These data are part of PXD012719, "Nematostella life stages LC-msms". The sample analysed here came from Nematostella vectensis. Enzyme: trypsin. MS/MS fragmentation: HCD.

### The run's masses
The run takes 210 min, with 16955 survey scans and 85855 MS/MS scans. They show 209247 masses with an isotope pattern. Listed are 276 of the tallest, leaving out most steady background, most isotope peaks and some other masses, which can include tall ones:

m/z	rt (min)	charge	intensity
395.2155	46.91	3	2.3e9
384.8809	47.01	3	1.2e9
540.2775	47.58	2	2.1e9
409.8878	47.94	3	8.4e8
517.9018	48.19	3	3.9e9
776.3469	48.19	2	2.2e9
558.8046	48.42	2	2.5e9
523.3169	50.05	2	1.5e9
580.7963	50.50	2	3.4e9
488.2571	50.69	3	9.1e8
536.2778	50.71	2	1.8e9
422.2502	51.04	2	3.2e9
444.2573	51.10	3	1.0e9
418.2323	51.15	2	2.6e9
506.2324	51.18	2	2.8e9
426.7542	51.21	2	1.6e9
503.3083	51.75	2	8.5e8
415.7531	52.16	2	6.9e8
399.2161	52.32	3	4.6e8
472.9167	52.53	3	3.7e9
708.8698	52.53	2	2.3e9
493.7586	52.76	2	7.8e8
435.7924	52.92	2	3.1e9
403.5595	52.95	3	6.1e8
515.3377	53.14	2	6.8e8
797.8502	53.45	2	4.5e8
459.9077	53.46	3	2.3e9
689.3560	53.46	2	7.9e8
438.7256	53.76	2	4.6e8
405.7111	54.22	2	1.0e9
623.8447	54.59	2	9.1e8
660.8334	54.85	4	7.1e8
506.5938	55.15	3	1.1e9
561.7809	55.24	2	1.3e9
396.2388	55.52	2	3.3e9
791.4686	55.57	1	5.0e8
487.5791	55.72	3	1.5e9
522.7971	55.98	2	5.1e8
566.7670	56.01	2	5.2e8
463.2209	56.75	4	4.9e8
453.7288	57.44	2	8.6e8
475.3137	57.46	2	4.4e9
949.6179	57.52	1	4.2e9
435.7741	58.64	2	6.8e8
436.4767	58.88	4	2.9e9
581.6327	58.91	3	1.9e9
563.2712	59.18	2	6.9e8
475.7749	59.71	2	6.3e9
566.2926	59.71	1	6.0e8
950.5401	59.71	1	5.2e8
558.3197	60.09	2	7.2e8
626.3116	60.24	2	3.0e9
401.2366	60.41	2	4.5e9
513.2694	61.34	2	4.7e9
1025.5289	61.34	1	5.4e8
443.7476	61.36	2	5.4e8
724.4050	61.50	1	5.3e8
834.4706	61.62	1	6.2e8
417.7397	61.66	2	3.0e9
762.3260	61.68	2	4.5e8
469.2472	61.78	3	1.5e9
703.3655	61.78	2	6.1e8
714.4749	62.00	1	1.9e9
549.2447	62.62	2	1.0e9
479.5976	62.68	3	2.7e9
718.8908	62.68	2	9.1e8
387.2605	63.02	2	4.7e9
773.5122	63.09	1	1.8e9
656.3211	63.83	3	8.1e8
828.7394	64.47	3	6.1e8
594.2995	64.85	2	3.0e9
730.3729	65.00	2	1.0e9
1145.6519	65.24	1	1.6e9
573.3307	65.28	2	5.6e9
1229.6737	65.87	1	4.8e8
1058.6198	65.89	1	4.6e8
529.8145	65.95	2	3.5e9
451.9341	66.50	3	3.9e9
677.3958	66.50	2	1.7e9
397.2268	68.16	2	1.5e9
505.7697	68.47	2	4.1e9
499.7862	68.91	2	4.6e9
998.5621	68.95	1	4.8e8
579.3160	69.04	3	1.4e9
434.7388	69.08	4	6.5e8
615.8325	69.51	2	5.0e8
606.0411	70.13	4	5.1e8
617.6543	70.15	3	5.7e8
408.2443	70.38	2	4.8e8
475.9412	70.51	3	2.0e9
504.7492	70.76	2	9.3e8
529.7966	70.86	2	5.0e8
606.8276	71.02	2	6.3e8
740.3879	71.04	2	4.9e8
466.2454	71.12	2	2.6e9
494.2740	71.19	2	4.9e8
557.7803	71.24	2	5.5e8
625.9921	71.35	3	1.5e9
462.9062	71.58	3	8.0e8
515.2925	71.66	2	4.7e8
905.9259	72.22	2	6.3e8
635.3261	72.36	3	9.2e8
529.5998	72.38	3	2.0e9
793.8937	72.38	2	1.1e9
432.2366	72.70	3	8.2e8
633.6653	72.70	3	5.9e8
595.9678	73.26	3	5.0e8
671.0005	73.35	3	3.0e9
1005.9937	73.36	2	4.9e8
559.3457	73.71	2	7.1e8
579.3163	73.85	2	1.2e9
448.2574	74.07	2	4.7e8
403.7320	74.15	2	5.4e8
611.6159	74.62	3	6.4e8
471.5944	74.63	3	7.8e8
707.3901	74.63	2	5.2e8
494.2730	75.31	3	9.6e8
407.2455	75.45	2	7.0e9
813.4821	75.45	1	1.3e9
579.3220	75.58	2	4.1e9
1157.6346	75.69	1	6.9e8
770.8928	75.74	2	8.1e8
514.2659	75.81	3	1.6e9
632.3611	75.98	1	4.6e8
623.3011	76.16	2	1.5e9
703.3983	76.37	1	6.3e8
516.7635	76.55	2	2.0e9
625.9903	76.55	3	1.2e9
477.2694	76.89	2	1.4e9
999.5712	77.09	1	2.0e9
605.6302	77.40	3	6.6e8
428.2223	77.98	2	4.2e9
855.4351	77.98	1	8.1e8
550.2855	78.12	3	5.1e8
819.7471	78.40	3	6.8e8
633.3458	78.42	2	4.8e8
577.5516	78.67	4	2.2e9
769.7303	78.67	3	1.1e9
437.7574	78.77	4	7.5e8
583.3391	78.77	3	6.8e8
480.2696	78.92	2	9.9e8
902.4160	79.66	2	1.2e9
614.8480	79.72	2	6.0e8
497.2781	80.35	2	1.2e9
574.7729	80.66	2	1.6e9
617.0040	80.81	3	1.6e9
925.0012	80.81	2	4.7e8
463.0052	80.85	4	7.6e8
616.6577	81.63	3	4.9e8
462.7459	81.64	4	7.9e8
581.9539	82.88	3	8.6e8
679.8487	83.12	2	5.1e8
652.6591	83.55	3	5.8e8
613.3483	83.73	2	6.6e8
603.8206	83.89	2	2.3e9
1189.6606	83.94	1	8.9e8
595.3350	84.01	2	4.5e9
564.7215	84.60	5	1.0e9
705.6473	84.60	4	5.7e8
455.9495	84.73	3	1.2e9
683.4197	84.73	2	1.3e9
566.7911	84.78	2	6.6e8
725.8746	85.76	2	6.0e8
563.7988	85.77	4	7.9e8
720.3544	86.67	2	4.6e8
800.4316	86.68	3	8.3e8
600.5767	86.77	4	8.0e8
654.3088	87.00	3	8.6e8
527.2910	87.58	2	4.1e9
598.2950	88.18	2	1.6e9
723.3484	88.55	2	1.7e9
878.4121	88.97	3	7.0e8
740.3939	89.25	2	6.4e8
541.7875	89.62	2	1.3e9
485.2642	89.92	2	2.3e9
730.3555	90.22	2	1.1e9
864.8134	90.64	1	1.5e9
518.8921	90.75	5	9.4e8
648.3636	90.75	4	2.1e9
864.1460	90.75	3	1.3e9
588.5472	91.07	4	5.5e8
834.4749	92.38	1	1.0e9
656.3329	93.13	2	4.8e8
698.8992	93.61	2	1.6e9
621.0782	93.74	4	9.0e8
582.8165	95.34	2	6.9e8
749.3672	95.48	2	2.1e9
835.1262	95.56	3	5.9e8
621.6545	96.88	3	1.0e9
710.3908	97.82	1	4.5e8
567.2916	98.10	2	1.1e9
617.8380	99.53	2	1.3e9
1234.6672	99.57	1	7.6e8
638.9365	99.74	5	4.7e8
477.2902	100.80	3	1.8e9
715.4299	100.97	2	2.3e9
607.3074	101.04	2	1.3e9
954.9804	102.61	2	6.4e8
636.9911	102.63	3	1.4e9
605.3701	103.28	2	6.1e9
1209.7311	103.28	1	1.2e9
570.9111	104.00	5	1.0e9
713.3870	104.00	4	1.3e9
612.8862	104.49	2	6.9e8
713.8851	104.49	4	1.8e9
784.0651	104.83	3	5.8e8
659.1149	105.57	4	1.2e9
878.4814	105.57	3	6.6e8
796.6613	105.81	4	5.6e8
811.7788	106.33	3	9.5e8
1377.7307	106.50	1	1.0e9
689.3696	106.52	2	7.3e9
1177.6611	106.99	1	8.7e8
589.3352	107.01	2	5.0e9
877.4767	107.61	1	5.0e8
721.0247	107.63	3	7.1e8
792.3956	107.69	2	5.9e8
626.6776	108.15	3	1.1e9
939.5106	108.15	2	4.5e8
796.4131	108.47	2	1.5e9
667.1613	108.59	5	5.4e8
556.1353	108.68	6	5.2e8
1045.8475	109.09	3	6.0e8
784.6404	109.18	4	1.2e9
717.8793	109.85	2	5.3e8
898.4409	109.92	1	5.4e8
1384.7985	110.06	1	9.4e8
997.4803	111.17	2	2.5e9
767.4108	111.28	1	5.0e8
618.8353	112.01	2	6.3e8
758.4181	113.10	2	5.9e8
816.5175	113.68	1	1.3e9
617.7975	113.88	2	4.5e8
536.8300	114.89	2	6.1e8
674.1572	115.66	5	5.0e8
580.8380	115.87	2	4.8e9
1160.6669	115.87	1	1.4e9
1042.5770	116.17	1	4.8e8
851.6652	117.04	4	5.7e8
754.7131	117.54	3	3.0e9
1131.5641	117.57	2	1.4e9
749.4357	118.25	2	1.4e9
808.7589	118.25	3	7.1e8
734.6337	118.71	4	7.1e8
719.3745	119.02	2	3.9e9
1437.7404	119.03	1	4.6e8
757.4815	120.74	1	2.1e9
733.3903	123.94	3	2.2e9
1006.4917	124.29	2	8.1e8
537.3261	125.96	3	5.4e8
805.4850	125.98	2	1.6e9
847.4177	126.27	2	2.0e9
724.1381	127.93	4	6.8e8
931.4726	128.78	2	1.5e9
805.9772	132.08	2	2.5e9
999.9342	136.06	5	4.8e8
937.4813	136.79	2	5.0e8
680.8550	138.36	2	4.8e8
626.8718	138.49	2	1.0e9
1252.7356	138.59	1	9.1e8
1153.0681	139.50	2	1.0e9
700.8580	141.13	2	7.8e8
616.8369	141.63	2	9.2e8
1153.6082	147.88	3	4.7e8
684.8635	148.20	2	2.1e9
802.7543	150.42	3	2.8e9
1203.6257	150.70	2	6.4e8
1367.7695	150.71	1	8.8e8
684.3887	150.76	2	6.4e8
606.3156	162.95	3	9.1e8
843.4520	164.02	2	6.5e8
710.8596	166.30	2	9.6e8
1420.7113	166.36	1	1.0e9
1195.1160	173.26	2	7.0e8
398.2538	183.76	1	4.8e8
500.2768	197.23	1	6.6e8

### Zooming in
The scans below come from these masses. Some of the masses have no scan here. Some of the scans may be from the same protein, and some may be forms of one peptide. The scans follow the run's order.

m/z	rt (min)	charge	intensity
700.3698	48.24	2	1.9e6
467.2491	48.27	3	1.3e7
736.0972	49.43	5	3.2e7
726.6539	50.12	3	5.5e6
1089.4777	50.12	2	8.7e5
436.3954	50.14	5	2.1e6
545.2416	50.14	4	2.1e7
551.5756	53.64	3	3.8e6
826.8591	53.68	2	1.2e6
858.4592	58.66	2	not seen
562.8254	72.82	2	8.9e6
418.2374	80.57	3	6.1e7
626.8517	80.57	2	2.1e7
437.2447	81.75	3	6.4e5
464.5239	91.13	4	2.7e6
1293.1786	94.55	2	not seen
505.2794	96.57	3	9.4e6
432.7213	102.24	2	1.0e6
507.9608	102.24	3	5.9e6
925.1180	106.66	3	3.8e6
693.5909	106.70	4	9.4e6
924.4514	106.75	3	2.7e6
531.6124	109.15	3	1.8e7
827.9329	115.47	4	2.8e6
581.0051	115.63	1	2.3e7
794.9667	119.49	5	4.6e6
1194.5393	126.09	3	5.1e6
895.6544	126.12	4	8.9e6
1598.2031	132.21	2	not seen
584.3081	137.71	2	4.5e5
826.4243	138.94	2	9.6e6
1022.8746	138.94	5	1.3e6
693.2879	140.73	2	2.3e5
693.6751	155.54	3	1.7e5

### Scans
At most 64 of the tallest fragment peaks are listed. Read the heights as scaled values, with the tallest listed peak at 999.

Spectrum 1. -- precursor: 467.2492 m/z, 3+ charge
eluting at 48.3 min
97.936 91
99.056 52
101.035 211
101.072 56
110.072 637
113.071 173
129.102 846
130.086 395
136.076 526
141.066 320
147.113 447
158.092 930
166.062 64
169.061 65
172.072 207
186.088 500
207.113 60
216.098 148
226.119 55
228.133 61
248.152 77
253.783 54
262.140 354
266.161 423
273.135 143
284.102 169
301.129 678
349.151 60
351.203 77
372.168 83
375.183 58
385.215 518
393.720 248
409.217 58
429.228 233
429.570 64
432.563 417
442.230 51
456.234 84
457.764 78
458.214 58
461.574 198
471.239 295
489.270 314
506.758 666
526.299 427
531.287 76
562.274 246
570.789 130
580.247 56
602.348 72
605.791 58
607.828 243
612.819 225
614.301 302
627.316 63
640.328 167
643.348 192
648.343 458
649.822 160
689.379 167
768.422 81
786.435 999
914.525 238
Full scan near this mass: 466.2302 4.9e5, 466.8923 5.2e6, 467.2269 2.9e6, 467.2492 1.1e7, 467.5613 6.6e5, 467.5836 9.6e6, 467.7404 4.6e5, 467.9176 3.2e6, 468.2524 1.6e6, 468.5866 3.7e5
Peptide call: NAYHKPSINLDK, probability 0.99
Fragment assignments: 786.435 is y7; 158.092 is a2; 129.102 is y1-H2O; 301.129 is int(YH); 110.072 is Imm-H; 136.076 is Imm-Y; 186.088 is b2; 147.113 is y1; 526.299 is y9++; 266.161 is int(HK); 130.086 is y1-NH3; 262.140 is y2; 489.270 is y4; 614.301 is b5; 393.720 is y7++; 607.828 is y10++; 914.525 is y8; 461.574 is precursor-NH3+++; 643.348 is y11++; 640.328 is int(PSINLD); 689.379 is y6; 273.135 is int(YH-CO); 456.234 is b8++; 372.168 is int(AYH); 768.422 is y7-H2O; 457.764 is y8++; 351.203 is y9+++; 602.348 is y5; 169.061 is b2-NH3; 627.316 is b11++; 228.133 is int(IN); 349.151 is b3

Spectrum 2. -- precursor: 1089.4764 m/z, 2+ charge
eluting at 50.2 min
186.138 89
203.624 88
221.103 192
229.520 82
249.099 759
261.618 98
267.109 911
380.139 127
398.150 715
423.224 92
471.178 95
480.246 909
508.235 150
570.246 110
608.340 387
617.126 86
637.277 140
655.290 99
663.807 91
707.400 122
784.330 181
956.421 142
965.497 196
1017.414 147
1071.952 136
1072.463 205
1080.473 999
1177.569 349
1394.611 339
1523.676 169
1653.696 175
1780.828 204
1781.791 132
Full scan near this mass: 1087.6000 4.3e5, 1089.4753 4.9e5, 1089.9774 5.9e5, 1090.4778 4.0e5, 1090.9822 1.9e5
Peptide call: EHMKEEGC[Carbamidomethyl]PDEEVKGFEK, probability 0.99
Fragment assignments: 1080.473 is precursor-H2O++; 267.109 is b2; 480.246 is y4; 249.099 is b2-H2O; 398.150 is b3; 608.340 is y5; 1177.569 is y10; 1394.611 is y12; 1780.828 is y15; 965.497 is y8; 784.330 is b6; 1523.676 is y13; 508.235 is b4-H2O; 956.421 is y16++; 637.277 is b5-H2O; 380.139 is b3-H2O; 707.400 is y6; 655.290 is b5; 423.224 is y3

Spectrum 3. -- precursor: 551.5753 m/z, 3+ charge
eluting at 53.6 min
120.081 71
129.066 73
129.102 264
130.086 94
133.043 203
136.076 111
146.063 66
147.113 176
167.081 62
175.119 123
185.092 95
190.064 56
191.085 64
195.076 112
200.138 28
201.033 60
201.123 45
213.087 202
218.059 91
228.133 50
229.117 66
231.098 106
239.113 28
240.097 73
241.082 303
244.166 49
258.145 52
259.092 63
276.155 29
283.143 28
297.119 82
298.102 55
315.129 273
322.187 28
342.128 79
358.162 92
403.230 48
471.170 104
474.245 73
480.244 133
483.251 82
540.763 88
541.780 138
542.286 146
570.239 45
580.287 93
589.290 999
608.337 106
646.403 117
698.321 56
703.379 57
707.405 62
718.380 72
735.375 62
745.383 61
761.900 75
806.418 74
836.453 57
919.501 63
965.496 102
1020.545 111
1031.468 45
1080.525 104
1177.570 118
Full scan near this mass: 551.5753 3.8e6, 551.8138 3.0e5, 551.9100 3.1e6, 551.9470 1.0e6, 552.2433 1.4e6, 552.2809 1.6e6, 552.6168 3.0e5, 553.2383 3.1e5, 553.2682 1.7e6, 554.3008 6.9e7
Against scan 2, the neutral mass is about 525.23 Da lighter. The peaks in common include scan 2's y4, y5, y6, y8 and y10. Moved by the same mass: that scan's b6 to 259.092 (b2 here).
Peptide call: EEGC[Carbamidomethyl]PDEEVKGFEK, probability 0.99
Fragment assignments: 589.290 is y10++; 241.082 is b2-H2O; 129.102 is y1-H2O; 133.043 is Imm-C(cam); 213.087 is int(PD); 147.113 is y1; 480.244 is y4; 1177.570 is y10; 608.337 is y5; 231.098 is a2; 471.170 is int(PDEE); 1080.525 is y9; 965.496 is y8; 185.092 is int(PD-CO); 130.086 is y1-NH3; 580.287 is y10-H2O++; 358.162 is int(EEV); 218.059 is int(GC[Carbamidomethyl]); 540.763 is y9++; 483.251 is y8++; 342.128 is int(PDE); 474.245 is y8-H2O++; 120.081 is Imm-F; 229.117 is int(EV); 259.092 is b2; 707.405 is y6; 836.453 is y7; 190.064 is int(GC[Carbamidomethyl]-CO); 298.102 is b3-H2O; 258.145 is y2-H2O; 201.123 is int(EV-CO); 570.239 is int(PDEEV); 276.155 is y2

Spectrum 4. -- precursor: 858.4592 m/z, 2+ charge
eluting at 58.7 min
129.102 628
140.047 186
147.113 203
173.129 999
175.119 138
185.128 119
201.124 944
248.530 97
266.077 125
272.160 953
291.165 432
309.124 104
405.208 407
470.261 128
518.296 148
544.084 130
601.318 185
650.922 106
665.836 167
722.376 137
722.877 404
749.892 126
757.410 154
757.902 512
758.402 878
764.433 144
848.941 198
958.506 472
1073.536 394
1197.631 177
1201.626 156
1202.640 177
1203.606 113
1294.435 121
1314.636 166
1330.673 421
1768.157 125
Peptide call: TVALEKDGHFVLNGSK isolated at M+1, probability 0.99
Fragment assignments: 173.129 is a2; 272.160 is b3; 201.124 is b2; 758.402 is y14++ isotope; 129.102 is y1-H2O; 757.902 is y14++; 958.506 is y9; 291.165 is y3; 1330.673 is y12; 405.208 is y4; 722.877 is y13++ isotope; 1073.536 is y10; 147.113 is y1; 848.941 is precursor-H2O++; 601.318 is y11++; 1197.631 is b11; 665.836 is y12++; 1201.626 is y11; 757.410 is b7; 518.296 is y5; 764.433 is y7; 722.376 is y13++; 185.128 is int(AL)

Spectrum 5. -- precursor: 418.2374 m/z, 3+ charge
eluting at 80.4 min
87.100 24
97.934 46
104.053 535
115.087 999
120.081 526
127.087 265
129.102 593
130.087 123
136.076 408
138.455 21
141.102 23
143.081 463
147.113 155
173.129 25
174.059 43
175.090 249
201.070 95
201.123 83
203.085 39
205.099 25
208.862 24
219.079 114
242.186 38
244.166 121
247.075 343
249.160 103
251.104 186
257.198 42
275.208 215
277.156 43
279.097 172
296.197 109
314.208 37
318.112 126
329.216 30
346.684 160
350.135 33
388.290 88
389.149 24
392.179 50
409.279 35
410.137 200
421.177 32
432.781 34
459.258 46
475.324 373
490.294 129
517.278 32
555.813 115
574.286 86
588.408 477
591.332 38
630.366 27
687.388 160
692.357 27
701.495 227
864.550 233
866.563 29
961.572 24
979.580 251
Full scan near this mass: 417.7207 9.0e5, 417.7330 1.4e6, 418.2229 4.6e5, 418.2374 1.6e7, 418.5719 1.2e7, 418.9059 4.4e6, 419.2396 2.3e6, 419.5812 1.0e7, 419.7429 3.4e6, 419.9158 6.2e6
Peptide call: AAMDYILSIKK, probability 0.99
Fragment assignments: 115.087 is a2; 129.102 is y1-H2O; 104.053 is Imm-M; 588.408 is y5; 143.081 is b2; 136.076 is Imm-Y; 475.324 is y4; 247.075 is int(MD); 979.580 is y8; 175.090 is int(AM-CO); 864.550 is y7; 701.495 is y6; 275.208 is y2; 410.137 is int(MDY); 251.104 is int(DY-CO); 279.097 is int(DY); 147.113 is y1; 490.294 is y8++; 318.112 is int(AMD); 130.087 is y1-NH3; 555.813 is y9++; 219.079 is int(MD-CO); 296.197 is int(ILS-H2O); 249.160 is int(YI-CO); 388.290 is y3; 201.123 is int(LS); 392.179 is int(DYI); 277.156 is int(YI); 257.198 is y2-H2O; 203.085 is int(AM); 242.186 is int(IK); 591.332 is y10++; 314.208 is int(ILS); 432.781 is y7++; 329.216 is int(SIK); 173.129 is int(LS-CO); 389.149 is b4; 961.572 is y8-H2O

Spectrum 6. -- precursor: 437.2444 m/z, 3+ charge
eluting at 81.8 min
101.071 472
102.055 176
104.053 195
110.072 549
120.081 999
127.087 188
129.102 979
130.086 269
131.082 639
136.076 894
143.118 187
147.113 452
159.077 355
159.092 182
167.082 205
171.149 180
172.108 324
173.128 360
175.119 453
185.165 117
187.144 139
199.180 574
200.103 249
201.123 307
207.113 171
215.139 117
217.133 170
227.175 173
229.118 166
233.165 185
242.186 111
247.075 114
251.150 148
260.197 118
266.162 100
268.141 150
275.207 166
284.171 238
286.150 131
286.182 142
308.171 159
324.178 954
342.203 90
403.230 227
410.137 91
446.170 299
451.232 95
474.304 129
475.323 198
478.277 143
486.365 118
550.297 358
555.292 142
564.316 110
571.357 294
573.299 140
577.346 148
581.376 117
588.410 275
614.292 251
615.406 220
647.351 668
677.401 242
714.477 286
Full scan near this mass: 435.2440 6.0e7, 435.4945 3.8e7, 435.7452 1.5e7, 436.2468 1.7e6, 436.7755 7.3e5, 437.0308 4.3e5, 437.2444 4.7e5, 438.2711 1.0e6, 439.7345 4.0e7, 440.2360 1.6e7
Relative to scan 5, this peptide measures about 57.02 Da heavier. Shared peaks include that scan's y1, y2, y4 and y5. Shifted by that mass: that scan's b2 to 200.103, b4 to 446.170.
Peptide call: [Carbamidomethyl]-AAMDYILSIKK, probability 0.70
Fragment assignments: 129.102 is y1-H2O; 136.076 is Imm-Y; 101.071 is a1; 147.113 is y1; 172.108 is a2; 446.170 is b4; 588.410 is y5; 130.086 is y1-NH3; 200.103 is b2; 475.323 is y4; 104.053 is Imm-M; 275.207 is y2; 573.299 is b10-H2O++; 410.137 is int(MDY)

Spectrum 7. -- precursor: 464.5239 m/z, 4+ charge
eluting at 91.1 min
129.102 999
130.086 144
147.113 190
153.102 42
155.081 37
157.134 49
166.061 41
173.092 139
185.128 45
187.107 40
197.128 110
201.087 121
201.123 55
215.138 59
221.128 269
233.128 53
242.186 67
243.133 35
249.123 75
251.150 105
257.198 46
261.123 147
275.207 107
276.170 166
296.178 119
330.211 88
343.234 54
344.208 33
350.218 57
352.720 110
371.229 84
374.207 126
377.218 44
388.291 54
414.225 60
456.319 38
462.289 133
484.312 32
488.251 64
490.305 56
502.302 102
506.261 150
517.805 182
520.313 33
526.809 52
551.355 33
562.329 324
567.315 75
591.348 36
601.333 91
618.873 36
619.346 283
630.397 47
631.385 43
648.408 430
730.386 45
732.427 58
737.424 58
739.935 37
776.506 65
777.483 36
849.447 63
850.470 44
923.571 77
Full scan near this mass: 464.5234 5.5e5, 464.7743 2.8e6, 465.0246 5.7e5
Peptide call: TFKELLAEFKPYIKK, probability 0.99
Fragment assignments: 129.102 is y1-H2O; 648.408 is y5; 562.329 is y9++; 619.346 is b5; 221.128 is a2; 147.113 is y1; 517.805 is y8-H2O++; 276.170 is int(FK); 506.261 is b4; 261.123 is int(PY); 130.086 is y1-NH3; 173.092 is int(AE-CO); 462.289 is y7++; 374.207 is int(PYI); 201.087 is int(AE); 275.207 is y2; 502.302 is int(KPYI); 601.333 is b5-H2O; 371.229 is int(KEL); 923.571 is y7; 249.123 is b2; 242.186 is int(IK); 776.506 is y6; 488.251 is b4-H2O; 215.138 is int(EL-CO); 732.427 is b6; 388.291 is y3; 233.128 is int(PY-CO); 526.809 is y8++; 157.134 is int(LA-CO); 257.198 is y2-H2O; 185.128 is int(LA); 377.218 is b3; 631.385 is y5-NH3; 739.935 is y12++; 618.873 is y10++; 591.348 is a5; 243.133 is int(EL); 551.355 is y4; 484.312 is int(KELL)

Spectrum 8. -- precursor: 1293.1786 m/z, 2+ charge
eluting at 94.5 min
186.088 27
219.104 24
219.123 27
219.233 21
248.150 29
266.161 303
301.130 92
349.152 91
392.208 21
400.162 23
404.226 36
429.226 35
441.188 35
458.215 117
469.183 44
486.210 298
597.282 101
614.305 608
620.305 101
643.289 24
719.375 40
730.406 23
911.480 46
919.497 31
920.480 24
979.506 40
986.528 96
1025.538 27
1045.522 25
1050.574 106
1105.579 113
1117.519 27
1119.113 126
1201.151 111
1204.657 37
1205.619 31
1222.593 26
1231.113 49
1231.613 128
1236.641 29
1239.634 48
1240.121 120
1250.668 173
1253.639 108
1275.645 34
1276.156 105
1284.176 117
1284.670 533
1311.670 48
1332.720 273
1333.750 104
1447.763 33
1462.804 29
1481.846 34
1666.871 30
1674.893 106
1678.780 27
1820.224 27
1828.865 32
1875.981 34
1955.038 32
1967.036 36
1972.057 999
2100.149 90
Against scan 1, this peptide measures about 1185.62 Da heavier. Recurring here: that scan's b2, b3 and b5. Shifted by that mass, divided by the ion's charge: that scan's y1 to 1332.720 (y11 here), y2 to 1447.763 (y12 here), y4 to 1674.893 (y14 here), y7 to 1972.057 (y17 here), y7++ to 986.528 (y17++ here).
Peptide call: NAYHKPSINLDKVWSLVSEQTR, probability 0.99
Fragment assignments: 1972.057 is y17; 614.305 is b5; 1284.670 is precursor-NH3++; 266.161 is int(HK); 486.210 is b4; 1332.720 is y11; 1119.113 is y19++; 1284.176 is precursor-H2O++; 458.215 is a4; 1105.579 is y9; 1253.639 is b11; 1050.574 is y18++; 1674.893 is y14; 597.282 is b5-NH3; 620.305 is y5; 986.528 is y17++; 301.130 is int(YH); 349.152 is b3; 2100.149 is y18; 911.480 is b8; 469.183 is b4-NH3; 719.375 is y6; 404.226 is y3; 429.226 is int(YHK); 1447.763 is y12; 1955.038 is y17-NH3; 919.497 is y8; 1666.871 is b14; 1462.804 is b13-H2O; 186.088 is b2

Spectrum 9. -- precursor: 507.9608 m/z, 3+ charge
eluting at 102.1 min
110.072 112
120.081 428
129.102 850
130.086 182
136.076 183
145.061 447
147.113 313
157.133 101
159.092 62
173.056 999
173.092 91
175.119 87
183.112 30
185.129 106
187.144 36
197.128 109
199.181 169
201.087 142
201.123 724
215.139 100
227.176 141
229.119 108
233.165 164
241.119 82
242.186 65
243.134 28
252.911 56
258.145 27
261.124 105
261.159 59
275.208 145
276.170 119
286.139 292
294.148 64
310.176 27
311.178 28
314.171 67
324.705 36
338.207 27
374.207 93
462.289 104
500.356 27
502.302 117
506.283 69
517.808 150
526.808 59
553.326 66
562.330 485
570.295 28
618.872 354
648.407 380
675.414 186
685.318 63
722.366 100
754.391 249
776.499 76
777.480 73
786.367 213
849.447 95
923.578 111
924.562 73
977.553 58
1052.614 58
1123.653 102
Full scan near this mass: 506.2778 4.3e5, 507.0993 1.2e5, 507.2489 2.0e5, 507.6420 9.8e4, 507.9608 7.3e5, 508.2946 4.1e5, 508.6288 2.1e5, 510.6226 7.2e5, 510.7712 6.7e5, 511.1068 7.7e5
Relative to scan 7, this peptide measures about 333.21 Da lighter. Recurring here: scan 7's y2, y5, y6, y7, y7++, y8++, y9++ and y10++. Moved by the same mass: scan 7's b4 to 173.056 (b1 here), b5 to 286.139 (b2 here).
Peptide call: [Carbamyl]-ELLAEFKPYIKK, probability 0.90
Fragment assignments: 173.056 is b1; 129.102 is y1-H2O; 562.330 is y9++; 145.061 is a1; 120.081 is Imm-F; 648.407 is y5; 618.872 is y10++; 147.113 is y1; 286.139 is b2; 675.414 is y11++; 136.076 is Imm-Y; 130.086 is y1-NH3; 199.181 is int(LL-CO); 517.808 is y8-H2O++; 275.208 is y2; 201.087 is int(AE); 227.176 is int(LL); 276.170 is int(FK); 502.302 is int(KPYI); 923.578 is y7; 185.129 is int(LA); 261.124 is int(PY); 462.289 is y7++; 1123.653 is y9; 157.133 is int(LA-CO); 374.207 is int(PYI); 173.092 is int(AE-CO); 776.499 is y6; 314.171 is int(LAE); 553.326 is y9-H2O++; 242.186 is int(IK); 526.808 is y8++; 1052.614 is y8; 324.705 is y5++; 258.145 is a2

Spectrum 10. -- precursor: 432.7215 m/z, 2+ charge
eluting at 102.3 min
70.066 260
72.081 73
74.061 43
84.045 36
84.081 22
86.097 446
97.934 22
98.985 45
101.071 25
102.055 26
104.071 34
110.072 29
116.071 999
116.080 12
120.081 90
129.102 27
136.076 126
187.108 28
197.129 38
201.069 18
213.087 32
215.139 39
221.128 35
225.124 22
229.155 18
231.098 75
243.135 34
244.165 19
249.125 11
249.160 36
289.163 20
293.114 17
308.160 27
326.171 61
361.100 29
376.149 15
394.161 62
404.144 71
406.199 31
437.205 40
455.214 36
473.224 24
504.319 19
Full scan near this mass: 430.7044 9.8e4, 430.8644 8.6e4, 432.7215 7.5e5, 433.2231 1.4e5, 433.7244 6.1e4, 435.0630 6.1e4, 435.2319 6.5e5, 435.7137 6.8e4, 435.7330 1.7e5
Peptide call: ELTEYLP, probability 0.50
Fragment assignments: 116.071 is y1; 86.097 is Imm-L/I; 70.066 is Imm-P; 136.076 is Imm-Y; 231.098 is int(TE); 394.161 is int(TEY); 326.171 is b3-H2O; 74.061 is Imm-T; 215.139 is a2; 455.214 is b4-H2O; 84.045 is Imm-E-H2O; 243.135 is b2; 213.087 is int(TE-H2O); 406.199 is int(EYL); 102.055 is a1; 473.224 is b4; 225.124 is b2-H2O; 229.155 is y2; 293.114 is int(EY); 376.149 is int(TEY-H2O)

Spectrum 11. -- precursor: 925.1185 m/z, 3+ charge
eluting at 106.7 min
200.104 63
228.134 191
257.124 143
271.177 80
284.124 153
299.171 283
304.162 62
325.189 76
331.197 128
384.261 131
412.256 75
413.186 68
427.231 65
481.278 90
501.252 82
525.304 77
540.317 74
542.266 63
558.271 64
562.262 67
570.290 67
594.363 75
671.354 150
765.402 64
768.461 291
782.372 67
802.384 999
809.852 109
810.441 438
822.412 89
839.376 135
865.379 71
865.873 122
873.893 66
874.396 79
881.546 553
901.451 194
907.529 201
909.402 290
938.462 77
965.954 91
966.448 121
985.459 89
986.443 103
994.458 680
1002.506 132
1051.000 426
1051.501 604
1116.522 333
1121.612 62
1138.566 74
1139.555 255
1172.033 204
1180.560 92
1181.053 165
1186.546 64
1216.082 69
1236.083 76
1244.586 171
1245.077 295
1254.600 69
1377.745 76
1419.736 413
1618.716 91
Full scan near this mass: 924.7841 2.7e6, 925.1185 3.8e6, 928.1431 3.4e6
Peptide call: IGIGAQMLGLAQGC[Carbamidomethyl]FDHTVPYTHER isolated at M+2, probability 0.99
Fragment assignments: 802.384 is y6; 994.458 is y17++; 1051.501 is y18++ isotope; 1051.000 is y18++; 1116.522 is y19++; 1245.077 is y22++ isotope; 909.402 is y15++; 299.171 is int(GIGA); 1139.555 is y9; 1172.033 is y20-NH3++; 901.451 is y7; 228.134 is int(GIG); 1244.586 is y22++; 1181.053 is y20++ isotope; 671.354 is b7; 257.124 is int(GAQ); 1002.506 is y8; 384.261 is a5; 865.873 is y14-NH3++ isotope; 966.448 is y16++ isotope; 809.852 is y13++; 1180.560 is y20++; 1618.716 is y13; 965.954 is y16++; 985.459 is y8-NH3; 874.396 is y14++ isotope; 1236.083 is y22-NH3++; 412.256 is b5; 540.317 is b6; 865.379 is y14-NH3++; 1216.082 is y21++; 1254.600 is y10; 570.290 is y9++; 873.893 is y14++; 542.266 is y4; 200.104 is int(AQ); 304.162 is y2

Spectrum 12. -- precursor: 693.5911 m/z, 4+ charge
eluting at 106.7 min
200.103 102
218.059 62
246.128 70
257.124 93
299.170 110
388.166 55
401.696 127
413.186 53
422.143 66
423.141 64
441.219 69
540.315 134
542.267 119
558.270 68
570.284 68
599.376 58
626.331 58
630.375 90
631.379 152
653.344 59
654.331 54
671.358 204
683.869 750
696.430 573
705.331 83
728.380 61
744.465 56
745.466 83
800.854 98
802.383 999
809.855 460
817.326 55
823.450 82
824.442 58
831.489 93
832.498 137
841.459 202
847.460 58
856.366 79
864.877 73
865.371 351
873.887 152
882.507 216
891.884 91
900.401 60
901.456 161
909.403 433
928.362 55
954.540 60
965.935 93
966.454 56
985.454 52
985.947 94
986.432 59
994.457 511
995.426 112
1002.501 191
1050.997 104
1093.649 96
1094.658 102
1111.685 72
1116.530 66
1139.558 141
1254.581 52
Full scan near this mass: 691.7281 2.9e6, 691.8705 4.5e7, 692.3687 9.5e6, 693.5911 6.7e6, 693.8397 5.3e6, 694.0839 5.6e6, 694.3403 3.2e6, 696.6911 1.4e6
Peptide call: IGIGAQMLGLAQGC[Carbamidomethyl]FDHTVPYTHER, probability 0.99
Fragment assignments: 802.383 is y6; 994.457 is y17++; 809.855 is y13++; 909.403 is y15++; 865.371 is y14-NH3++; 671.358 is b7; 841.459 is b9; 1002.501 is y8; 901.456 is y7; 873.887 is y14++; 1139.558 is y9; 540.315 is b6; 401.696 is y6++; 542.267 is y4; 299.170 is int(GIGA); 1050.997 is y18++; 200.103 is int(AQ); 800.854 is y13-H2O++; 985.947 is y17-NH3++; 965.935 is y16++; 257.124 is int(GAQ); 705.331 is y5; 823.450 is b9-H2O; 864.877 is y14-H2O++; 441.219 is y3; 570.284 is y9++; 1116.530 is y19++; 218.059 is int(GC[Carbamidomethyl]); 900.401 is y15-H2O++; 954.540 is b10; 653.344 is b7-H2O; 824.442 is b9-NH3; 388.166 is int(GAQM); 654.331 is b7-NH3; 1254.581 is y10; 985.454 is y17-H2O++

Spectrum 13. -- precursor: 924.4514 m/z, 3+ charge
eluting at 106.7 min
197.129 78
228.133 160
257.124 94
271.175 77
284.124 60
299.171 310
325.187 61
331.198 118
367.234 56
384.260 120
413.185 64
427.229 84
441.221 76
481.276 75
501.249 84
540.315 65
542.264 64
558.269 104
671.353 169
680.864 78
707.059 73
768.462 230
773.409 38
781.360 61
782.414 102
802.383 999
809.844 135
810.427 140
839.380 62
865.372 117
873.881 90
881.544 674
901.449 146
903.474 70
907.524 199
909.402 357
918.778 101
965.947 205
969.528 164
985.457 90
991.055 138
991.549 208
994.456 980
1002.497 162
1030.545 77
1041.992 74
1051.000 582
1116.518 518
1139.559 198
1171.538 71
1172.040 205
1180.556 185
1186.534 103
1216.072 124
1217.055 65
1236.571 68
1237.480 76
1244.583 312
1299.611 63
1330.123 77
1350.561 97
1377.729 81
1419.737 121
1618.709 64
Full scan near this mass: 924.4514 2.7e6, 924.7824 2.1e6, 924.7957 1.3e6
The same neutral mass as scan 12, at another charge and at about the same time. Shared peaks include scan 12's y9, y13++, y14++, y15++, y16++, y17++, y18++ and y19++.
Peptide call: IGIGAQMLGLAQGC[Carbamidomethyl]FDHTVPYTHER, probability 0.99
Fragment assignments: 802.383 is y6; 994.456 is y17++; 1051.000 is y18++; 1116.518 is y19++; 909.402 is y15++; 1244.583 is y22++; 299.171 is int(GIGA); 965.947 is y16++; 1172.040 is y20-NH3++; 1139.559 is y9; 1180.556 is y20++; 671.353 is b7; 1002.497 is y8; 228.133 is int(GIG); 901.449 is y7; 809.844 is y13++; 1216.072 is y21++; 865.372 is y14-NH3++; 918.778 is precursor-NH3+++; 257.124 is int(GAQ); 873.881 is y14++; 197.129 is int(VP); 441.221 is y3; 1041.992 is y18-H2O++; 1171.538 is y20-H2O++; 1236.571 is y10-H2O; 540.315 is b6; 542.264 is y4; 1618.709 is y13

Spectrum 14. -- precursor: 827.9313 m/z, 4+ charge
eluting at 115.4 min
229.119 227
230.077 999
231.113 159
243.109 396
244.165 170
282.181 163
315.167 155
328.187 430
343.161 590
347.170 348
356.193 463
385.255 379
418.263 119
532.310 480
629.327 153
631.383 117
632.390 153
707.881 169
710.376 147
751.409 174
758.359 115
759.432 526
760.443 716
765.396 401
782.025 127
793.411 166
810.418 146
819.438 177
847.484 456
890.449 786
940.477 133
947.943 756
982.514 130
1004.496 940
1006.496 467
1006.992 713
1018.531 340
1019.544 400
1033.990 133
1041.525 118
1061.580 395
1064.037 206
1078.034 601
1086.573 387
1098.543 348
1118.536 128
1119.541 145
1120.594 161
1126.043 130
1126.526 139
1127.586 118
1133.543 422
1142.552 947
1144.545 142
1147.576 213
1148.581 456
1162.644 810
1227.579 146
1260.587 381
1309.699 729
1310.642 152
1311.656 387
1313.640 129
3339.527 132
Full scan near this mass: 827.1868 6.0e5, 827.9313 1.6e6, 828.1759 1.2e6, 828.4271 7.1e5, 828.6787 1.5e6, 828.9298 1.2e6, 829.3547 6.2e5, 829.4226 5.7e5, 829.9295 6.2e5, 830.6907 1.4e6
Peptide call: no confident match

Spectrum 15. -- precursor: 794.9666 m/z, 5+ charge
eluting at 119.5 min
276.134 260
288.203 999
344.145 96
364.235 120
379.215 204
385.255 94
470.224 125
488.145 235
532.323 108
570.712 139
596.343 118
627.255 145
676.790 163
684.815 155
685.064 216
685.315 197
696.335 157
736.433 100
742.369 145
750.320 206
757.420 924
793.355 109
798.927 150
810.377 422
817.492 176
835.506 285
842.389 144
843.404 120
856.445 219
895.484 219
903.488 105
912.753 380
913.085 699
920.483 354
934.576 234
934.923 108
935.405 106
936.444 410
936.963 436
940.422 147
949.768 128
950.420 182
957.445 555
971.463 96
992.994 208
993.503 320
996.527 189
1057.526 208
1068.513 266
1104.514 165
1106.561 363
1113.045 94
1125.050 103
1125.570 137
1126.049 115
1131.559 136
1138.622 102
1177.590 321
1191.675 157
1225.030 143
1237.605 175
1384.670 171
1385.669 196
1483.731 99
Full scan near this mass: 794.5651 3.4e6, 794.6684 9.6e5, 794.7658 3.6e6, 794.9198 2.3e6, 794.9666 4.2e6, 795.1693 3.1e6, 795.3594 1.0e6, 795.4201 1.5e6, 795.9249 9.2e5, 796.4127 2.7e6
Peptide call: NFKEYQFFQPDC[Carbamidomethyl]DLGGGAHC[Carbamidomethyl]IVFMWYPEKDLR isolated at M+3, probability 0.85
Fragment assignments: 288.203 is y2; 757.420 is y6; 913.085 is y23+++ isotope; 957.445 is b7; 810.377 is b6; 912.753 is y23+++; 1106.561 is y8; 920.483 is y7; 1068.513 is y18++; 276.134 is int(QF); 488.145 is int(PDC[Carbamidomethyl]D); 379.215 is y6++; 1385.669 is y10 isotope; 1237.605 is y9; 1384.670 is y10; 1104.514 is b8; 940.422 is b7-NH3; 742.369 is y11++; 470.224 is b7-H2O++; 793.355 is b6-NH3; 1125.050 is y19++; 1483.731 is y11

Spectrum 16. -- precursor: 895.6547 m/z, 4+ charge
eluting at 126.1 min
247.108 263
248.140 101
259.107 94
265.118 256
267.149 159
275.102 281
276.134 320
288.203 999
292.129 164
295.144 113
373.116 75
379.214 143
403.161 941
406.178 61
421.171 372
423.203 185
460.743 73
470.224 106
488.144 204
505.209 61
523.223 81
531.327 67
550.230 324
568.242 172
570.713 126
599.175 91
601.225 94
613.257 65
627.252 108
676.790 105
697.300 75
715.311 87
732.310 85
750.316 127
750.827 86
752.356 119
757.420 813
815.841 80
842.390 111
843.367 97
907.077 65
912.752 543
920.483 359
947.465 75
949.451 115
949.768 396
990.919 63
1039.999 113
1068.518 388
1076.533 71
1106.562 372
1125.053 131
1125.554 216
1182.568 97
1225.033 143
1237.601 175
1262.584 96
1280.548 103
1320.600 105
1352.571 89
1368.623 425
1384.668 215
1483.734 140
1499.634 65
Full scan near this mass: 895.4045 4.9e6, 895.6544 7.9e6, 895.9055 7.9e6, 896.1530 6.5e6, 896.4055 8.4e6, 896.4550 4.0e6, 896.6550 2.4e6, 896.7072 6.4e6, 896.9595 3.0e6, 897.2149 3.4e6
Peptide call: EYQFFQPDC[Carbamidomethyl]DLGGGAHC[Carbamidomethyl]IVFMWYPEKDLR isolated at M+1, probability 0.99
Fragment assignments: 288.203 is y2; 403.161 is b3-H2O; 757.420 is y6; 912.752 is y23+++; 1368.623 is y23++; 1068.518 is y18++; 421.171 is b3; 1106.562 is y8; 920.483 is y7; 550.230 is b4-H2O; 276.134 is int(QF); 275.102 is b2-H2O; 265.118 is a2; 1125.554 is y19++ isotope; 1384.668 is y10; 488.144 is int(PDC[Carbamidomethyl]D); 423.203 is int(QFF); 1237.601 is y9; 568.242 is b4; 292.129 is int(YQ); 267.149 is int(FF-CO); 379.214 is y6++; 1483.734 is y11; 1125.053 is y19++; 1039.999 is y17++; 295.144 is int(FF); 470.224 is int(PEKD); 248.140 is int(QF-CO); 843.367 is b6; 1182.568 is y20++; 1262.584 is y21++; 601.225 is int(PDC[Carbamidomethyl]DL); 715.311 is b5; 373.116 is int(PDC[Carbamidomethyl]); 697.300 is b5-H2O; 947.465 is y14++; 460.743 is y7++; 531.327 is y4

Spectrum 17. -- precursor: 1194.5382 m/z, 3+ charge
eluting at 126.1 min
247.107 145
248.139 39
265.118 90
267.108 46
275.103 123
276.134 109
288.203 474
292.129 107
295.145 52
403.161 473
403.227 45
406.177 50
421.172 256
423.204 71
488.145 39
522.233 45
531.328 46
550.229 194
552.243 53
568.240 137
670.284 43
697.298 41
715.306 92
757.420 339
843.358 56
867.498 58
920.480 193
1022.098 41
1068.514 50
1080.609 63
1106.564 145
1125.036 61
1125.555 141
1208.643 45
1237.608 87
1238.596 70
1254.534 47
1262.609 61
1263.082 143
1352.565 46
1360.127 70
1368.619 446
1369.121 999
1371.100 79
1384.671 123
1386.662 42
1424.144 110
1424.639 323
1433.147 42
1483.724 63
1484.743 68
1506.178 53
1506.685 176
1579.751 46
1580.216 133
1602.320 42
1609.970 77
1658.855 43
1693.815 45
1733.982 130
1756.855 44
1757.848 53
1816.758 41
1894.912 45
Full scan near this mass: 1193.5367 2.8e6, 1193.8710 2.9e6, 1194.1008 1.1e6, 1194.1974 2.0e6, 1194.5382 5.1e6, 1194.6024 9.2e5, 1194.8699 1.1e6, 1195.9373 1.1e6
Peptide call: EYQFFQPDC[Carbamidomethyl]DLGGGAHC[Carbamidomethyl]IVFMWYPEKDLR isolated at M+3, probability 0.55; alternatively EYQFFQ[Deamidated]PDC[Carbamidomethyl]DLGGGAHC[Carbamidomethyl]IVFMWYPEKDLR isolated at M+2, probability 0.40
The extra dalton could be deamidation or an isotope peak.
Fragment assignments under the best match: 1369.121 is y23++ isotope; 288.203 is y2; 403.161 is b3-H2O; 1368.619 is y23++; 757.420 is y6; 1424.639 is y24-NH3++ isotope; 421.172 is b3; 550.229 is b4-H2O; 920.480 is y7; 1506.685 is y25++ isotope; 1106.564 is y8; 568.240 is b4; 1384.671 is y10; 275.103 is b2-H2O; 1424.144 is y24-NH3++; 276.134 is int(QF); 292.129 is int(YQ); 715.306 is b5; 265.118 is a2; 1237.608 is y9; 423.204 is int(QFF); 1360.127 is y23-NH3++; 1483.724 is y11; 1125.036 is y19++; 843.358 is b6; 1757.848 is y13 isotope; 1506.178 is y25++; 295.145 is int(FF); 1068.514 is y18++; 531.328 is y4; 403.227 is y3; 1756.855 is y13; 697.298 is b5-H2O; 488.145 is int(PDC[Carbamidomethyl]D); 248.139 is int(QF-CO)

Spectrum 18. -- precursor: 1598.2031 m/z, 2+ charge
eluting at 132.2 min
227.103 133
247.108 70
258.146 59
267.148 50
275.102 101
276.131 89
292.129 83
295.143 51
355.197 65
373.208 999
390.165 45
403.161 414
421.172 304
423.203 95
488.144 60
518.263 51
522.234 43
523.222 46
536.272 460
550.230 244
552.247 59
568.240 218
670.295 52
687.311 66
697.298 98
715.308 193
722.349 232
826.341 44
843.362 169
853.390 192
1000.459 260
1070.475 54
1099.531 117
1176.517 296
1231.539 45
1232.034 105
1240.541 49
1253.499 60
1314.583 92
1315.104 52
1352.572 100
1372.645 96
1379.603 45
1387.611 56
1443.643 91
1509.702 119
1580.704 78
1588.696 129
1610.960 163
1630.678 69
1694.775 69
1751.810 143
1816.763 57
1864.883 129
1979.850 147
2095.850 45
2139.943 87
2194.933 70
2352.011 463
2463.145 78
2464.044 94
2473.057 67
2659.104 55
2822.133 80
Peptide call: EYQFFQPDC[Carbamidomethyl]DLGGGAHC[Carbamidomethyl]IVFMWYPEK isolated at M+1, probability 0.99
Fragment assignments: 373.208 is y3; 2352.011 is y20; 536.272 is y4; 403.161 is b3-H2O; 421.172 is b3; 1176.517 is y20++; 1000.459 is y7; 550.230 is b4-H2O; 722.349 is y5; 568.240 is b4; 715.308 is b5; 853.390 is y6; 843.362 is b6; 1751.810 is y15; 227.103 is int(PE); 1864.883 is y16; 1588.696 is precursor-H2O++; 1509.702 is y11; 1099.531 is y8; 1232.034 is y21-NH3++; 275.102 is b2-H2O; 697.298 is b5-H2O; 1372.645 is y10; 423.203 is int(QFF); 2139.943 is y18; 292.129 is int(YQ); 2194.933 is b19; 1694.775 is y14; 2473.057 is b21; 687.311 is a5; 355.197 is y3-H2O; 488.144 is int(PDC[Carbamidomethyl]D); 258.146 is y2-H2O; 1387.611 is y23++; 2659.104 is b22; 1070.475 is y18++; 295.143 is int(FF); 518.263 is y4-H2O; 267.148 is int(FF-CO); 1240.541 is y21++; 2095.850 is b18; 390.165 is int(YPE); 1231.539 is y21-H2O++; 826.341 is b6-NH3

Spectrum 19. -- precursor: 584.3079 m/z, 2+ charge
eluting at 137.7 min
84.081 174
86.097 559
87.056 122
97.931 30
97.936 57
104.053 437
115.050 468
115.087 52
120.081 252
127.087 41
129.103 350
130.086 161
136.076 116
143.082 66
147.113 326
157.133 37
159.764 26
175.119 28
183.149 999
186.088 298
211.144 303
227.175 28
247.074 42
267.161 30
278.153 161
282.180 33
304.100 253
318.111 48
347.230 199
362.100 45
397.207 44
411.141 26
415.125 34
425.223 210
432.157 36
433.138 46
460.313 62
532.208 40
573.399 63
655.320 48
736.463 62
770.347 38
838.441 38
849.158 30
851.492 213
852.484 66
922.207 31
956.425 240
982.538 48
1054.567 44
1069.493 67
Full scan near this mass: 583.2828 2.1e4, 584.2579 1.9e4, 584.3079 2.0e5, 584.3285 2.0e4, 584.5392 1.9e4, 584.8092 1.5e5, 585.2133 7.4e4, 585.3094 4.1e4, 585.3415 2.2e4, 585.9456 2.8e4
Peptide call: [Carbamyl]-AAMDYILSIK, probability 0.85
Fragment assignments: 86.097 is Imm-L/I; 115.050 is b1; 104.053 is Imm-M; 129.103 is y1-H2O; 147.113 is y1; 186.088 is b2; 851.492 is y7; 347.230 is y3; 84.081 is Imm-K-NH3; 130.086 is y1-NH3; 87.056 is a1; 136.076 is Imm-Y; 573.399 is y5; 736.463 is y6; 460.313 is y4; 982.538 is y8; 318.111 is int(AMD); 247.074 is int(MD); 432.157 is b4; 227.175 is int(IL)

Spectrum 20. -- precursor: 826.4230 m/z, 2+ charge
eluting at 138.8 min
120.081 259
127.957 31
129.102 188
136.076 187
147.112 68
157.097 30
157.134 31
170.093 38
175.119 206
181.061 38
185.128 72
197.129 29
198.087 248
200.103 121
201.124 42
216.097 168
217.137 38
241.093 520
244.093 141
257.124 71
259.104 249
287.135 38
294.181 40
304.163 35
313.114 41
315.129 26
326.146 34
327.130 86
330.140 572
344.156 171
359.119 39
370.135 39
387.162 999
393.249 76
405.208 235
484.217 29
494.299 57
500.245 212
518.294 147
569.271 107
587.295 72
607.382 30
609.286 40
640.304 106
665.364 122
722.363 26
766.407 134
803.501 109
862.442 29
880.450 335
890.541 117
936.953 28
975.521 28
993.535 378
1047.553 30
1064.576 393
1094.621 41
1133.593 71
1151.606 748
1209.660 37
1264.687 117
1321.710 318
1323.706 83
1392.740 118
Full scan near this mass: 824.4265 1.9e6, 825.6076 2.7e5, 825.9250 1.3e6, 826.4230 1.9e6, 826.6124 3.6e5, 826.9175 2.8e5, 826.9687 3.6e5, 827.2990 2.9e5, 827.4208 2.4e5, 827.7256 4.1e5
Peptide call: [Carbamyl]-GVDQDGFSPVLTVFK, probability 0.40
Fragment assignments: 120.081 is Imm-F; 129.102 is y1-H2O; 200.103 is b2; 890.541 is y8; 803.501 is y7; 393.249 is y3; 147.112 is y1; 494.299 is y4; 1094.621 is y10; 294.181 is y2; 287.135 is a3; 1209.660 is y11; 607.382 is y5; 315.129 is b3

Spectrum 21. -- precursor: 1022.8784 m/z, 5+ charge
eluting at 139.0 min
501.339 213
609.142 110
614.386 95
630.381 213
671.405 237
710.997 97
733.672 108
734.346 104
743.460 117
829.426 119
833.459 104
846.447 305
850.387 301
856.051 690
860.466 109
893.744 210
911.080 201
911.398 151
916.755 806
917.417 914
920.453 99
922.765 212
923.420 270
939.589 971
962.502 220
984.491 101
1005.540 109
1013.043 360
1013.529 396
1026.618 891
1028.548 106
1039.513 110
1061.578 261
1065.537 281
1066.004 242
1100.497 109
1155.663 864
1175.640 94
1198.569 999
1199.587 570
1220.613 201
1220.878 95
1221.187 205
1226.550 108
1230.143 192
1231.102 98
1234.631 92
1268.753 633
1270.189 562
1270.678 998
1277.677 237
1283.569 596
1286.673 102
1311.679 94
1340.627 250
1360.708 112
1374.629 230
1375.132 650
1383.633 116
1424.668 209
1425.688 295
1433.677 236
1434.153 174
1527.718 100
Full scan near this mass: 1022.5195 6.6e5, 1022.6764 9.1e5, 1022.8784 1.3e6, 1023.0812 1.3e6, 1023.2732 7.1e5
Peptide call: no peptide assigned

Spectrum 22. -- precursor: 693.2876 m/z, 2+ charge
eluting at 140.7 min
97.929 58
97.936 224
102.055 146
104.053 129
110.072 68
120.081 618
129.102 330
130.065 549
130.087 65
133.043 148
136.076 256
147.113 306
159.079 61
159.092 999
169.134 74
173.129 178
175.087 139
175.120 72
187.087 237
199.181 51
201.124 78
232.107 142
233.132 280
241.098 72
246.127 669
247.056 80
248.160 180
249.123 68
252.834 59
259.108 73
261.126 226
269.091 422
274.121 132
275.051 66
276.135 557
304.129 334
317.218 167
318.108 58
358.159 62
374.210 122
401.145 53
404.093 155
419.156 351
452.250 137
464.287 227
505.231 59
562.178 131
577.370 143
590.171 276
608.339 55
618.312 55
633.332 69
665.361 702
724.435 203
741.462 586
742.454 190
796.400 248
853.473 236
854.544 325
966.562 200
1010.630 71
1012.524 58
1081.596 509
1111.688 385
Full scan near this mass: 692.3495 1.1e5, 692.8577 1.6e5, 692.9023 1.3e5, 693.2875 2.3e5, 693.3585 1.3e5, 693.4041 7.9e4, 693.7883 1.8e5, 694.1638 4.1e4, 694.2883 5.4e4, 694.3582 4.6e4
Peptide call: C[Pyro-carbamidomethyl]MEWMGGVGFTK, probability 0.75
Fragment assignments: 159.092 is Imm-W; 665.361 is y7; 120.081 is Imm-F; 129.102 is y1-H2O; 147.113 is y1; 590.171 is b4; 796.400 is y8; 248.160 is y2; 404.093 is b3; 102.055 is Imm-E; 452.250 is y4; 562.178 is a4; 104.053 is Imm-M; 247.056 is a2; 275.051 is b2; 130.087 is y1-NH3; 608.339 is y6

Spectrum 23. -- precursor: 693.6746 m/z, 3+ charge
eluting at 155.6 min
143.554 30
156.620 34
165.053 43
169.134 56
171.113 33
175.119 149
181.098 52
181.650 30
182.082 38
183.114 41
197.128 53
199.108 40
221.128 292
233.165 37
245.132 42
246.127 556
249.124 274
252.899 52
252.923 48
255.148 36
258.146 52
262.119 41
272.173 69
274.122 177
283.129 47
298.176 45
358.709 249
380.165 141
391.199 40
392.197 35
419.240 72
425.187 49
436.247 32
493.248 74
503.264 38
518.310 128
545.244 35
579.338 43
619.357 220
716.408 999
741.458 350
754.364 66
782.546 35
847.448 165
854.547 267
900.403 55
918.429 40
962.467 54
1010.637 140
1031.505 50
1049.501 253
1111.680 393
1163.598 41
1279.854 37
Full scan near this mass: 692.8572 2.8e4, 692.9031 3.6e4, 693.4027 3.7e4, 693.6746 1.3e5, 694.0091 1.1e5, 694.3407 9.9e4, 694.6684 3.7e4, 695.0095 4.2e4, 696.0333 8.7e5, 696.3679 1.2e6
Peptide call: TFMLFNYLSDMPTVFPR, probability 0.99
Fragment assignments: 716.408 is y6; 221.128 is a2; 249.124 is b2; 1049.501 is y9; 358.709 is y6++; 619.357 is y5; 847.448 is y7; 175.119 is y1; 380.165 is b3; 518.310 is y4; 493.248 is b4; 419.240 is y3; 272.173 is y2; 754.364 is b6; 900.403 is b7-NH3; 181.098 is int(PT-H2O); 1031.505 is y9-H2O; 298.176 is int(PTV); 245.132 is int(ML); 262.119 is int(FN); 199.108 is int(PT); 391.199 is int(NYL); 255.148 is y2-NH3; 171.113 is int(PT-CO)
Apparently also in the isolation window: C[Carbamidomethyl]ITGVLPTLAALR, charge 2, m/z 692.90; its peaks: 274.122 is b2; 741.458 is y7; 854.547 is y8; 1010.637 is y10; 1111.680 is y11

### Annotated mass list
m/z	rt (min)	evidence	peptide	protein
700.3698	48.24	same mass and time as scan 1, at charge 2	NAYHKPSINLDK	Large ribosomal subunit protein uL15 (A7RLF6)
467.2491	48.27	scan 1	NAYHKPSINLDK	Large ribosomal subunit protein uL15 (A7RLF6)
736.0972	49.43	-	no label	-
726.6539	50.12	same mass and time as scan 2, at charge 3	EHMKEEGC[Carbamidomethyl]PDEEVKGFEK	TCTP domain-containing protein (A7SUA9)
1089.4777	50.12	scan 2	EHMKEEGC[Carbamidomethyl]PDEEVKGFEK	TCTP domain-containing protein (A7SUA9)
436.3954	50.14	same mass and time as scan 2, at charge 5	EHMKEEGC[Carbamidomethyl]PDEEVKGFEK	TCTP domain-containing protein (A7SUA9)
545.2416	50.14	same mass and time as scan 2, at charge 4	EHMKEEGC[Carbamidomethyl]PDEEVKGFEK	TCTP domain-containing protein (A7SUA9)
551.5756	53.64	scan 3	EEGC[Carbamidomethyl]PDEEVKGFEK	TCTP domain-containing protein (A7SUA9)
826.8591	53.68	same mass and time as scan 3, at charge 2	EEGC[Carbamidomethyl]PDEEVKGFEK	TCTP domain-containing protein (A7SUA9)
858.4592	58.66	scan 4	TVALEKDGHFVLNGSK isolated at M+1	Short/branched chain specific acyl-CoA dehydrogenase, mitochondrial (A7SHB8)
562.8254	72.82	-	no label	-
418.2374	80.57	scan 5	AAMDYILSIKK	TCTP domain-containing protein (A7SUA9)
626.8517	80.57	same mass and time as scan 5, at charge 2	AAMDYILSIKK	TCTP domain-containing protein (A7SUA9)
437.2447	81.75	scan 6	[Carbamidomethyl]-AAMDYILSIKK (uncertain)	TCTP domain-containing protein (A7SUA9), if the peptide is right
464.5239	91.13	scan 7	TFKELLAEFKPYIKK	TCTP domain-containing protein (A7SUA9)
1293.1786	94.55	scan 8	NAYHKPSINLDKVWSLVSEQTR	Large ribosomal subunit protein uL15 (A7RLF6)
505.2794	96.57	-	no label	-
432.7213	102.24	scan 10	ELTEYLP (only a guess)	Short/branched chain specific acyl-CoA dehydrogenase, mitochondrial (A7SHB8), if the peptide is right
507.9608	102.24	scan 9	[Carbamyl]-ELLAEFKPYIKK	TCTP domain-containing protein (A7SUA9)
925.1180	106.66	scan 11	IGIGAQMLGLAQGC[Carbamidomethyl]FDHTVPYTHER isolated at M+2	Short/branched chain specific acyl-CoA dehydrogenase, mitochondrial (A7SHB8)
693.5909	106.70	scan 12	IGIGAQMLGLAQGC[Carbamidomethyl]FDHTVPYTHER	Short/branched chain specific acyl-CoA dehydrogenase, mitochondrial (A7SHB8)
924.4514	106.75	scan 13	IGIGAQMLGLAQGC[Carbamidomethyl]FDHTVPYTHER	Short/branched chain specific acyl-CoA dehydrogenase, mitochondrial (A7SHB8)
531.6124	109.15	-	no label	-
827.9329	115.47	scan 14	no label	-
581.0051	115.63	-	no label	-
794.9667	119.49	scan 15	NFKEYQFFQPDC[Carbamidomethyl]DLGGGAHC[Carbamidomethyl]IVFMWYPEKDLR isolated at M+3	TCTP domain-containing protein (A7SUA9)
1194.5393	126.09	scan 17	EYQFFQPDC[Carbamidomethyl]DLGGGAHC[Carbamidomethyl]IVFMWYPEKDLR isolated at M+3 (uncertain)	TCTP domain-containing protein (A7SUA9)
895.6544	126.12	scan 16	EYQFFQPDC[Carbamidomethyl]DLGGGAHC[Carbamidomethyl]IVFMWYPEKDLR isolated at M+1	TCTP domain-containing protein (A7SUA9)
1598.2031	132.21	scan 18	EYQFFQPDC[Carbamidomethyl]DLGGGAHC[Carbamidomethyl]IVFMWYPEK isolated at M+1	TCTP domain-containing protein (A7SUA9)
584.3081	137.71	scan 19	[Carbamyl]-AAMDYILSIK	TCTP domain-containing protein (A7SUA9)
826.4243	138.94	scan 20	[Carbamyl]-GVDQDGFSPVLTVFK (only a guess)	TCTP domain-containing protein (A7SUA9), if the peptide is right
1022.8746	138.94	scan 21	no label	-
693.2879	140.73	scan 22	C[Pyro-carbamidomethyl]MEWMGGVGFTK (uncertain)	Short/branched chain specific acyl-CoA dehydrogenase, mitochondrial (A7SHB8), if the peptide is right
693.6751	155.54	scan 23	TFMLFNYLSDMPTVFPR	15-oxoprostaglandin 13-reductase (A7RIK0)

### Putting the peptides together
- Scans 1 and 8: 2 peptides of Large ribosomal subunit protein uL15 (NEMVEDRAFT_v1g85854, A7RLF6). These scans cover residues 52-73 of its 134 residues.
- Scans 2, 3, 5, 7, 9, 15, 16, 17, 18 and 19: 9 peptides of TCTP domain-containing protein (NEMVEDRAFT_v1g132059, A7SUA9). These scans cover residues 45-59 and 62-122 of its 153 residues. Scans 6 and 20 may belong here too.
- Scans 4, 11, 12 and 13: 2 peptides of Short/branched chain specific acyl-CoA dehydrogenase, mitochondrial (NEMVEDRAFT_v1g118418, A7SHB8). These scans cover residues 141-156 and 247-271 of its 387 residues. Scans 10 and 22 may belong here too.